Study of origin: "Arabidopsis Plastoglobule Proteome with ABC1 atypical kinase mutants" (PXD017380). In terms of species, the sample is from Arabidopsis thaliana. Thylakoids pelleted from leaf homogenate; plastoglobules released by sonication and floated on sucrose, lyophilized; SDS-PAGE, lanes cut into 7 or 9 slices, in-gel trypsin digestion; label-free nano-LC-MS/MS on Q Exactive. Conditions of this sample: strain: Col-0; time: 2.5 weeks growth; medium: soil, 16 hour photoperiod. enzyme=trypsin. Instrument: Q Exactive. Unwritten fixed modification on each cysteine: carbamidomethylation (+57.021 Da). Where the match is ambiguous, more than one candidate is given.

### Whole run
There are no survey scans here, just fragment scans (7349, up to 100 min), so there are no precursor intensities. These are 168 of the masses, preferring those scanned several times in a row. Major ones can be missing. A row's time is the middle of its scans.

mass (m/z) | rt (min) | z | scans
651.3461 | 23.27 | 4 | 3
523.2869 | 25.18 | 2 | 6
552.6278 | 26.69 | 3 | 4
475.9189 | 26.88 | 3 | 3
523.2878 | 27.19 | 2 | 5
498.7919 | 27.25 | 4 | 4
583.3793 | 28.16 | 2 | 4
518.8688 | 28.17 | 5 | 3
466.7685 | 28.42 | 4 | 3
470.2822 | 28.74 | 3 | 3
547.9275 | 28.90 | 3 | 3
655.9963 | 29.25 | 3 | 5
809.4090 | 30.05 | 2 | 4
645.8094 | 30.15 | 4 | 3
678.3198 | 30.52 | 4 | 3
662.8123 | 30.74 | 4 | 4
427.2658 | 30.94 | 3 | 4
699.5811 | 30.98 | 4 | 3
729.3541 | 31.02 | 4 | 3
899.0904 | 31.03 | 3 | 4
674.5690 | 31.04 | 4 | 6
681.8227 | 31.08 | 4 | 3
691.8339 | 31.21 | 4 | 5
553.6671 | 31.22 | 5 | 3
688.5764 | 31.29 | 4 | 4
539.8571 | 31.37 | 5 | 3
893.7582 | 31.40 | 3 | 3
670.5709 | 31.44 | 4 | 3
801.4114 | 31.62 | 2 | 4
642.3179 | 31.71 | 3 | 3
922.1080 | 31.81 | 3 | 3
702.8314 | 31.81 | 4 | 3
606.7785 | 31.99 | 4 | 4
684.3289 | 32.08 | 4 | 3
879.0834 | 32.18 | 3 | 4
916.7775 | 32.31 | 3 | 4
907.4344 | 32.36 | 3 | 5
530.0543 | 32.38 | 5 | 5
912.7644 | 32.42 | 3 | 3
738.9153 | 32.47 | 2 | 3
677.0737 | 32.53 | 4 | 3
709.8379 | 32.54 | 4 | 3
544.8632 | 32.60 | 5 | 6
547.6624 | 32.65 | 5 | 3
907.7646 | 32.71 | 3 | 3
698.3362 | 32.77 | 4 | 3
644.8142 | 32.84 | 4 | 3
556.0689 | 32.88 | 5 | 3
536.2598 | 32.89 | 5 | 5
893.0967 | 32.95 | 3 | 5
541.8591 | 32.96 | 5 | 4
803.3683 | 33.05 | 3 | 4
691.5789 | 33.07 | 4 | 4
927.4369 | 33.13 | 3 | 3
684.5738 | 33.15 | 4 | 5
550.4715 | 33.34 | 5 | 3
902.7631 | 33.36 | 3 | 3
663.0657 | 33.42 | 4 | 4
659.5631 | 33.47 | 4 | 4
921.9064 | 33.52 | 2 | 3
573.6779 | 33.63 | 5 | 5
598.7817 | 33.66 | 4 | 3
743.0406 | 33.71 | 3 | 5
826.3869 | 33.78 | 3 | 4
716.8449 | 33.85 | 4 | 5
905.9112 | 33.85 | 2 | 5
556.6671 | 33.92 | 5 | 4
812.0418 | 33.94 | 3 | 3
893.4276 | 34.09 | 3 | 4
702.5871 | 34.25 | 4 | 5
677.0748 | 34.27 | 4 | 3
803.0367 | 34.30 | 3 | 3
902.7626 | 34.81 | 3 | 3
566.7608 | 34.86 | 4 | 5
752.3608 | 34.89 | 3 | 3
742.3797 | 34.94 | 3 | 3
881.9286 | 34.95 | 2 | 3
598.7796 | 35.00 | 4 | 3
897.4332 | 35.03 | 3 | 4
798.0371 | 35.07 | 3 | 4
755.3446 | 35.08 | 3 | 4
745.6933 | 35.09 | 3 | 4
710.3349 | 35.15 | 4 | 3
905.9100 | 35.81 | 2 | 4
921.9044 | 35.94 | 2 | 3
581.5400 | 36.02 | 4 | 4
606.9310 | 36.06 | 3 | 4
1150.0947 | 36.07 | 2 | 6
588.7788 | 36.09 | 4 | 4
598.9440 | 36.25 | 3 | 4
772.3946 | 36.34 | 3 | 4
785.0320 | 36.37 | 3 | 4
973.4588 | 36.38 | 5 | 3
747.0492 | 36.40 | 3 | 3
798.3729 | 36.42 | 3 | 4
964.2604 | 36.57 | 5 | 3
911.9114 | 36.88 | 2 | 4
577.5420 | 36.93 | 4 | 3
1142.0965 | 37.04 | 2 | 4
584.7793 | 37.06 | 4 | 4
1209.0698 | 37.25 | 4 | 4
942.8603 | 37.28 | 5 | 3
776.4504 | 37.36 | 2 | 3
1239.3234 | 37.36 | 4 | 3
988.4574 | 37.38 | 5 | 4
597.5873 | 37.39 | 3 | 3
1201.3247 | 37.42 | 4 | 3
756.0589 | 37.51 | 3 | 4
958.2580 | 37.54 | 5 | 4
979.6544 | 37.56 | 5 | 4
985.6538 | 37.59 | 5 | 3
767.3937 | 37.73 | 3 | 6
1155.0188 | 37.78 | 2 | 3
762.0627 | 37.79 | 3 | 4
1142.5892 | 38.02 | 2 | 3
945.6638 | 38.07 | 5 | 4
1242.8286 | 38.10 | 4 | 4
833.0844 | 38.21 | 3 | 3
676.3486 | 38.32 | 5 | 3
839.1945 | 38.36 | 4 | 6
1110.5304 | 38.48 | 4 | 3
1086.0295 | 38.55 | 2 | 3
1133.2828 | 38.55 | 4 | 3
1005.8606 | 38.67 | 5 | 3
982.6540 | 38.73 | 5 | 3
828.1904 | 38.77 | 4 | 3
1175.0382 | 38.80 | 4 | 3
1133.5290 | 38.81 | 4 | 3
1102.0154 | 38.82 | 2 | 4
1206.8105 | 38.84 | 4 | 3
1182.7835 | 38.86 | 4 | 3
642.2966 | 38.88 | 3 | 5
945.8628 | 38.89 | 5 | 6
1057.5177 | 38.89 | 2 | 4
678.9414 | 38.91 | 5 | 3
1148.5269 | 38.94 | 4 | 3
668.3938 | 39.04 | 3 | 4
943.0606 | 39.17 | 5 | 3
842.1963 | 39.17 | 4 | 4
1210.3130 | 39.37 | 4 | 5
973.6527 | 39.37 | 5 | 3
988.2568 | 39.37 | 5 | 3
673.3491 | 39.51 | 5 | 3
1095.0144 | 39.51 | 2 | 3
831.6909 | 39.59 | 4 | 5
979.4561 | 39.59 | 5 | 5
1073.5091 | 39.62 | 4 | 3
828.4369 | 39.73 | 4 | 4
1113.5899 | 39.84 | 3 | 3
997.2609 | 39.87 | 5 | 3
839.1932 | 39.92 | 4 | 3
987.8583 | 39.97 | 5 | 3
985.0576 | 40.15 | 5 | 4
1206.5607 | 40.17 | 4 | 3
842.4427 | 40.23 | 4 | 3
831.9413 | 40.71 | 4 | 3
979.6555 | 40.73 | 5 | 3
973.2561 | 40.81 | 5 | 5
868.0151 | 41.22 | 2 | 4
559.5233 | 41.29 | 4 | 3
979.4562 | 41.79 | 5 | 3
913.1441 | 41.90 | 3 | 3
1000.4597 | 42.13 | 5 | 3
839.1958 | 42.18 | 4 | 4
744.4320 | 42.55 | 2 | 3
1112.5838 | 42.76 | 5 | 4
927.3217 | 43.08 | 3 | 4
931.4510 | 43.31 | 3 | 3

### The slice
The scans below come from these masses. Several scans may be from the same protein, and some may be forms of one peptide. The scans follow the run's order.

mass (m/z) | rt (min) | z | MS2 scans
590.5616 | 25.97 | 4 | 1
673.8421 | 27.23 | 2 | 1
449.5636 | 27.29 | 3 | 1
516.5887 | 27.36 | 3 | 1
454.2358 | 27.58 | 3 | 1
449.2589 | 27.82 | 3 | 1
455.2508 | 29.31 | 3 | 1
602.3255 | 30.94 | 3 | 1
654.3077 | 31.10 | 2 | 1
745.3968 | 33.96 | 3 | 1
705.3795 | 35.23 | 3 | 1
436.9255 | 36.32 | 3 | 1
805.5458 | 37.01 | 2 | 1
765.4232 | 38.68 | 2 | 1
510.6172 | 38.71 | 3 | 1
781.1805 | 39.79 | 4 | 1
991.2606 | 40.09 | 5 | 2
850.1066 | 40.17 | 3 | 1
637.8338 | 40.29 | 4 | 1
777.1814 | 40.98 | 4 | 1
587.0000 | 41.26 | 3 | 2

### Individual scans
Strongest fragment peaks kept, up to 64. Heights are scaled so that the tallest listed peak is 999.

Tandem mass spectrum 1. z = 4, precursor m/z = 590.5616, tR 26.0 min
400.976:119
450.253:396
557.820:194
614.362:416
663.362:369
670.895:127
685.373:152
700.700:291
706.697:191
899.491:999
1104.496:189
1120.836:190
Peptide matches: {"EIEM(+15.99)QKEDLLSKPEQIREK": "90%"}
Interpreted peaks: {"450.253": "y7++", "557.820": "y9++", "614.362": "y10++", "663.362": "y16+++", "670.895": "y11++", "899.491": "y7"}

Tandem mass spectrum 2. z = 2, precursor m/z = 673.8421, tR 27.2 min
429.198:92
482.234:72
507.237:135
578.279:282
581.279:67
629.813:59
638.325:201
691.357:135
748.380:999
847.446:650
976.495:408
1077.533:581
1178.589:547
Peptide matches: {"APTTEVGLATACR": "99%"}
Interpreted peaks: {"429.198": "internal PTTE", "507.237": "y4", "578.279": "y5", "581.279": "y11-NH3++", "629.813": "y12-NH3++", "638.325": "y12++", "691.357": "y6", "748.380": "y7", "847.446": "y8", "976.495": "y9", "1077.533": "y10", "1178.589": "y11"}

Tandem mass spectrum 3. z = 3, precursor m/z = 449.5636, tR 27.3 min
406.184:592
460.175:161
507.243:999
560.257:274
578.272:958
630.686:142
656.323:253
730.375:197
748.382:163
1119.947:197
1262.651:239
Same neutral mass as scan 2, in a different charge state and at about the same time. Shared peaks include that scan's y4, y5 and y7.
Peptide matches: {"APTTEVGLATACR": "90%"}
Interpreted peaks: {"406.184": "y3", "507.243": "y4", "560.257": "y5-H2O", "578.272": "y5", "656.323": "b7", "730.375": "y7-H2O", "748.382": "y7"}

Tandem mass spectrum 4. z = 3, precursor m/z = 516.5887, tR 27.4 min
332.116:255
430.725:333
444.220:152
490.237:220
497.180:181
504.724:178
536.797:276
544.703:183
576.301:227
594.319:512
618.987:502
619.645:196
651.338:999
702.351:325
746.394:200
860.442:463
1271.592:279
Peptide matches: {"GSSEDLVNKQWER": "99%"}
Interpreted peaks: {"430.725": "y6++", "490.237": "y3", "536.797": "y8++", "594.319": "y9++", "702.351": "y11++", "746.394": "y5", "860.442": "y6"}

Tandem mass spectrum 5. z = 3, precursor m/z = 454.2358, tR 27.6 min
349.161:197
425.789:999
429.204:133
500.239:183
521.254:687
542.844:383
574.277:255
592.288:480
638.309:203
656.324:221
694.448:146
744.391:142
Peptide matches: {"APTTEVGLATACR(+14.02)": "40%"}
Interpreted peaks: {"349.161": "y2", "500.239": "b5", "521.254": "y4", "574.277": "y5-H2O", "592.288": "y5", "638.309": "b7-H2O", "656.324": "b7", "744.391": "y7-H2O"}

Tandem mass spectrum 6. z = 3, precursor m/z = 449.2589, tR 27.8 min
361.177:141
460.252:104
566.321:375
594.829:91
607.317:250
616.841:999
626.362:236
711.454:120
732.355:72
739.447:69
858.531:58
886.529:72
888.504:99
Peptide matches: {"ITSRPAIFVADR": "99%"}
Interpreted peaks: {"361.177": "y3", "460.252": "y4", "566.321": "y10++", "607.317": "y5", "616.841": "y11++", "626.362": "b6", "711.454": "a7", "739.447": "b7", "886.529": "b8", "888.504": "y8"}

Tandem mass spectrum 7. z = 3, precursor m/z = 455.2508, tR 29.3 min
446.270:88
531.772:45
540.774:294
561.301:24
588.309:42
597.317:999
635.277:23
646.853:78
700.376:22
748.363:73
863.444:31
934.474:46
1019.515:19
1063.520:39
Peptide matches: {"AVLEAYRDLGTR": "90%"}
Interpreted peaks: {"446.270": "y4", "531.772": "y9-H2O++", "540.774": "y9++", "561.301": "y5", "588.309": "y10-H2O++", "597.317": "y10++", "646.853": "y11++", "700.376": "y6-NH3", "863.444": "y7-NH3", "934.474": "y8-NH3", "1063.520": "y9-NH3"}

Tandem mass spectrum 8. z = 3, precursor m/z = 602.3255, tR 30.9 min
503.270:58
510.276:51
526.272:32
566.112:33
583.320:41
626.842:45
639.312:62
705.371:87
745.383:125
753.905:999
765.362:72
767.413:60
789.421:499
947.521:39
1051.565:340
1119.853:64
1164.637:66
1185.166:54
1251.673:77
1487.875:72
Peptide matches: {"VQAPGTSIGNLKESFTR": "99%"}
Interpreted peaks: {"510.276": "y4", "526.272": "y9++", "639.312": "y5", "705.371": "y13++", "745.383": "y14-NH3++", "753.905": "y14++", "767.413": "y6", "789.421": "y15++", "1051.565": "y9", "1164.637": "y10", "1251.673": "y11"}

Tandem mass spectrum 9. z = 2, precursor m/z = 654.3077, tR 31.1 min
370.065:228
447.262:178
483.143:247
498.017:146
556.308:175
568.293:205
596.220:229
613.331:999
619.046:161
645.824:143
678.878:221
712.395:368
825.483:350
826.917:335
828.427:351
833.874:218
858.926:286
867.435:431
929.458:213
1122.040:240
Peptide matches: no peptide assigned

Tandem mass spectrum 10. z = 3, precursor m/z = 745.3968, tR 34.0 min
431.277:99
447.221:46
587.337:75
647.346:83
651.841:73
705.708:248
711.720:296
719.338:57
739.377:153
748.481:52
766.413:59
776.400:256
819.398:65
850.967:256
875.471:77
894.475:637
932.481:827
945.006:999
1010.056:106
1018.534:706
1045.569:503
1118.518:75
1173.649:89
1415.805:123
Peptide matches: {"TPFTSGLDLEKIGVETDKAGR": "99%"}
Interpreted peaks: {"431.277": "y4", "447.221": "b4", "587.337": "y11++", "647.346": "y6", "651.841": "b12++", "711.720": "y20+++", "739.377": "p-H2O+++", "776.400": "y7", "819.398": "b8", "850.967": "y16++", "875.471": "y8", "894.475": "y17++", "932.481": "b9", "945.006": "y18++", "1018.534": "y19++", "1045.569": "y10", "1173.649": "y11", "1415.805": "y13"}

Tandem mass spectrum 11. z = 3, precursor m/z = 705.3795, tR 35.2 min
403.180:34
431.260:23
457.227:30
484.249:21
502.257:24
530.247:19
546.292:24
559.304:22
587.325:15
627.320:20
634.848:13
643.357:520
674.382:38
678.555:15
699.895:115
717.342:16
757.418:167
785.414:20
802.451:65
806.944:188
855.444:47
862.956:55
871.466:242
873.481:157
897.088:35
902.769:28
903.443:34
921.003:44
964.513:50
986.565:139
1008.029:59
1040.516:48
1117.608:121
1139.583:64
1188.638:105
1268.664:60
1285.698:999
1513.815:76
Peptide matches: {"VSSVEVDLPAMLAQKDNAVK": "99%"}
Interpreted peaks: {"431.260": "y4", "484.249": "b5-H2O", "502.257": "b5", "546.292": "y5", "559.304": "y10++", "634.848": "y12-NH3++", "643.357": "y12++", "674.382": "y6", "699.895": "y13++", "757.418": "y14++", "785.414": "y7-NH3", "802.451": "y7", "806.944": "y15++", "862.956": "y16-NH3++", "871.466": "y16++", "873.481": "y8", "921.003": "y17++", "964.513": "y18++", "986.565": "y9", "1008.029": "y19++", "1117.608": "y10", "1188.638": "y11", "1268.664": "y12-NH3", "1285.698": "y12", "1513.815": "y14"}

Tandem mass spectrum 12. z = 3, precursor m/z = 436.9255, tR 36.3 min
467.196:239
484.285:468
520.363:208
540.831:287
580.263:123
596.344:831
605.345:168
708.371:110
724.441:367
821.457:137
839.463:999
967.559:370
Peptide matches: {"VELKDGFFILK": "99%"}
Interpreted peaks: {"467.196": "internal DGFF", "484.285": "y8++", "540.831": "y9++", "596.344": "y10-H2O++", "605.345": "y10++", "724.441": "y6", "821.457": "y7-H2O", "839.463": "y7", "967.559": "y8"}

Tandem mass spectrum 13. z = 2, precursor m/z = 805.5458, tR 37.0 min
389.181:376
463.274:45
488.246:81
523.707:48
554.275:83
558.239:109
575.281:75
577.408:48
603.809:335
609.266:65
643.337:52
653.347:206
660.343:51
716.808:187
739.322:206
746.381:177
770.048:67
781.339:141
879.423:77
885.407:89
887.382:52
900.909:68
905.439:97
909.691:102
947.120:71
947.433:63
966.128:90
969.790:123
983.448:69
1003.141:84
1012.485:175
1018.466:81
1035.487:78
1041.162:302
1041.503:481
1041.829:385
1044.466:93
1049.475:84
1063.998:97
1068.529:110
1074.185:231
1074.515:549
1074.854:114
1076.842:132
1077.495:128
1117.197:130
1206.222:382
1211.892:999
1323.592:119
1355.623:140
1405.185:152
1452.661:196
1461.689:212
Peptide matches: unassigned

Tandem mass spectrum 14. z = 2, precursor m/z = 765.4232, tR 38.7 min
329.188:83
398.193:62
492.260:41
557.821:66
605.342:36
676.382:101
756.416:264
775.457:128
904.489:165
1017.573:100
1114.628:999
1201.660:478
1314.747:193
Peptide matches: {"QSLSPLEVALYGPR": "99%"}
Interpreted peaks: {"329.188": "b3", "492.260": "y4", "557.821": "y10++", "605.342": "y5", "676.382": "y6", "756.416": "p-H2O++", "775.457": "y7", "904.489": "y8", "1017.573": "y9", "1114.628": "y10", "1201.660": "b11", "1314.747": "y12"}

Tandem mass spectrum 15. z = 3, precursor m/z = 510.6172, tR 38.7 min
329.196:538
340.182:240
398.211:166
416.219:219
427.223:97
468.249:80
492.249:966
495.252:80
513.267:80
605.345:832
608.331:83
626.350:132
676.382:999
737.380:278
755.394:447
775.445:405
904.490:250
The same neutral mass as scan 14, in a different charge state and at about the same time. Recurring here: scan 14's y4, y5, y6, y7 and y8.
Peptide matches: {"QSLSPLEVALYGPR": "99%"}
Interpreted peaks: {"329.196": "y3", "398.211": "b4-H2O", "416.219": "b4", "492.249": "y4", "495.252": "b5-H2O", "513.267": "b5", "605.345": "y5", "608.331": "b6-H2O", "626.350": "b6", "676.382": "y6", "737.380": "b7-H2O", "755.394": "b7", "775.445": "y7", "904.490": "y8"}

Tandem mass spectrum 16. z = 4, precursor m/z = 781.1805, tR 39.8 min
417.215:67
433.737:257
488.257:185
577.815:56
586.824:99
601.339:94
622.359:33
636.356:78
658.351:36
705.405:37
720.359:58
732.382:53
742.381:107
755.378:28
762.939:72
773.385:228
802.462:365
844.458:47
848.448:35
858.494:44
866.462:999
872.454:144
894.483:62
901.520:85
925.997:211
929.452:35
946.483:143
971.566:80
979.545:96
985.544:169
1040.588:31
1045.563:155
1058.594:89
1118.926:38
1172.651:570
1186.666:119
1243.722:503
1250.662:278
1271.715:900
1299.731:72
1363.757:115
Peptide matches: {"ILVNDRFLSNVPGVYAIGDVIPGPM(+15.99)LAHK": "90%"}
Interpreted peaks: {"417.215": "internal PGVY", "433.737": "y8++", "577.815": "b10-H2O++", "586.824": "b10++", "601.339": "internal PGVYAI", "636.356": "b11++", "705.405": "y7-CH4SO", "762.939": "b14++", "802.462": "y8-CH4SO", "844.458": "b15++", "858.494": "b7", "866.462": "y8", "925.997": "y18++", "971.566": "b8", "979.545": "y9", "1040.588": "b9-H2O", "1058.594": "b9", "1172.651": "b10", "1186.666": "y12-CH4SO", "1243.722": "a11", "1250.662": "y12", "1271.715": "b11", "1363.757": "y13"}

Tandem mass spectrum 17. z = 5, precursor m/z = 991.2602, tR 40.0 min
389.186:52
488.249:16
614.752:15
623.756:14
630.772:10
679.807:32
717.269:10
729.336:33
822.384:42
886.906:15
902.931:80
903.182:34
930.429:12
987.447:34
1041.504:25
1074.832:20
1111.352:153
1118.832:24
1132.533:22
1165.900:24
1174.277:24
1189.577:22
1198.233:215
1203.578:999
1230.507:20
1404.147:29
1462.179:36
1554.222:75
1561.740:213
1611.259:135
Peptide matches: unidentified

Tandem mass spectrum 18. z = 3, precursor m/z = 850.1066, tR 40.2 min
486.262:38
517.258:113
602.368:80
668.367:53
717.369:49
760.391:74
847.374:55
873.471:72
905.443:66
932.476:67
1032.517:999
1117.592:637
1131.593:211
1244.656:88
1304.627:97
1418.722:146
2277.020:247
Peptide matches: {"LGSEVTVVEFAGDIVPSMDGEIRK": "60%"}
Interpreted peaks: {"486.262": "b5", "602.368": "y5", "668.367": "b7-H2O", "1032.517": "y9", "1131.593": "y10", "1244.656": "y11", "1304.627": "b13"}

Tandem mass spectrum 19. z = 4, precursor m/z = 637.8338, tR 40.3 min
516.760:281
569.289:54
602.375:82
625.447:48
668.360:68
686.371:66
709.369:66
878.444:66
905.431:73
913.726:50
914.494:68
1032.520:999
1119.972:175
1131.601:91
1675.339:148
Peptide matches: {"LGSEVTVVEFAGDIVPSMDGEIRK": "60%"}
Interpreted peaks: {"516.760": "y9++", "569.289": "b6-H2O", "602.375": "y5", "668.360": "b7-H2O", "686.371": "b7", "914.494": "b9", "1032.520": "y9", "1131.601": "y10"}

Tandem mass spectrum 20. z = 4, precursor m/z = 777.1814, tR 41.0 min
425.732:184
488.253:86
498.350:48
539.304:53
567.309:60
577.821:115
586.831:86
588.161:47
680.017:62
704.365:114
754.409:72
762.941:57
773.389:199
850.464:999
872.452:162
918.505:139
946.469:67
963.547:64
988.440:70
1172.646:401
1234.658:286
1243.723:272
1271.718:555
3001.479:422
Compared with scan 16, the neutral mass is about 16.00 Da lighter. Shared peaks include that scan's b10, b10++, b11 and b14++. Shifted by that mass, divided by the ion's charge: that scan's y8 to 850.464, y8++ to 425.732, y9 to 963.547, y12 to 1234.658.
Peptide matches: {"ILVNDRFLSNVPGVYAIGDVIPGPMLAHK": "60%"}
Interpreted peaks: {"425.732": "y8++", "488.253": "internal PGVYA", "577.821": "b10-H2O++", "586.831": "b10++", "754.409": "b14-NH3++", "762.941": "b14++", "850.464": "y8", "963.547": "y9", "1172.646": "b10", "1234.658": "y12", "1243.723": "a11", "1271.718": "b11"}

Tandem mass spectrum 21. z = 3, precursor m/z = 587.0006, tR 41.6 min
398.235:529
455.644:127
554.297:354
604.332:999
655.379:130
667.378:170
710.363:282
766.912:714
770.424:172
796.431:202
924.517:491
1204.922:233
Peptide matches: {"LLLPDPWKEIPYFK": "99%"}
Interpreted peaks: {"554.297": "y4", "604.332": "y9++", "667.378": "y5", "710.363": "y11++", "766.912": "y12++", "796.431": "y6", "924.517": "y7"}

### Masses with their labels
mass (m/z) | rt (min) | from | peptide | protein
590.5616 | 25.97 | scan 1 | EIEM(+15.99)QKEDLLSKPEQIREK | PETs
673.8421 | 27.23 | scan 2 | APTTEVGLATACR | VTE1
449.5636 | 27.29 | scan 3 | APTTEVGLATACR | VTE1
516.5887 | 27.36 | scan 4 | GSSEDLVNKQWER | NIR1
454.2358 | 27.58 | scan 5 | APTTEVGLATACR(+14.02) (only a guess) | VTE1, if the peptide is right
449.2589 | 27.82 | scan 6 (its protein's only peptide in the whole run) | ITSRPAIFVADR | CYP89A2 (rests on one peptide)
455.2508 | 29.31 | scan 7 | AVLEAYRDLGTR | NIR1
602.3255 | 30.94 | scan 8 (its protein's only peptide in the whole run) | VQAPGTSIGNLKESFTR | XK1 (rests on one peptide)
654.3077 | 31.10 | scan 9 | unassigned | -
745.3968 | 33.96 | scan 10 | TPFTSGLDLEKIGVETDKAGR | LPD1
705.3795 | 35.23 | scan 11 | VSSVEVDLPAMLAQKDNAVK | LPD1
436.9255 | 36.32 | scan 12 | VELKDGFFILK | NIR1
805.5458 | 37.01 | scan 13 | unassigned | -
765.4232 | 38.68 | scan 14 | QSLSPLEVALYGPR | VTE1
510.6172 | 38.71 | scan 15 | QSLSPLEVALYGPR | VTE1
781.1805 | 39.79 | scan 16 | ILVNDRFLSNVPGVYAIGDVIPGPM(+15.99)LAHK | LPD1
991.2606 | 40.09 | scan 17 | unassigned | -
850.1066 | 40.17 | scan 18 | LGSEVTVVEFAGDIVPSMDGEIRK (uncertain) | LPD1, if the peptide is right
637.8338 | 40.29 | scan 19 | LGSEVTVVEFAGDIVPSMDGEIRK (uncertain) | LPD1, if the peptide is right
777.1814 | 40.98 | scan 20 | ILVNDRFLSNVPGVYAIGDVIPGPMLAHK (uncertain) | LPD1, if the peptide is right
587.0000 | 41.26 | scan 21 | LLLPDPWKEIPYFK | PDS

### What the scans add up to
- Scans 2, 3, 14 and 15: 2 peptides of Tocopherol cyclase, chloroplastic (VTE1, Q94FY7). These scans cover residues 121-134 and 395-407 of its 488 residues. Scan 5 may belong here too.
- Scans 4, 7 and 12: 3 peptides of Ferredoxin--nitrite reductase, chloroplastic (NIR1, Q39161). These scans cover residues 50-60, 314-325 and 361-373 of its 586 residues.
- Scans 10, 11 and 16: 3 peptides of Dihydrolipoyl dehydrogenase 1, mitochondrial (LPD1, Q9M5K3). These scans cover residues 114-133 and 315-364 of its 507 residues. Scans 18, 19 and 20 may belong here too.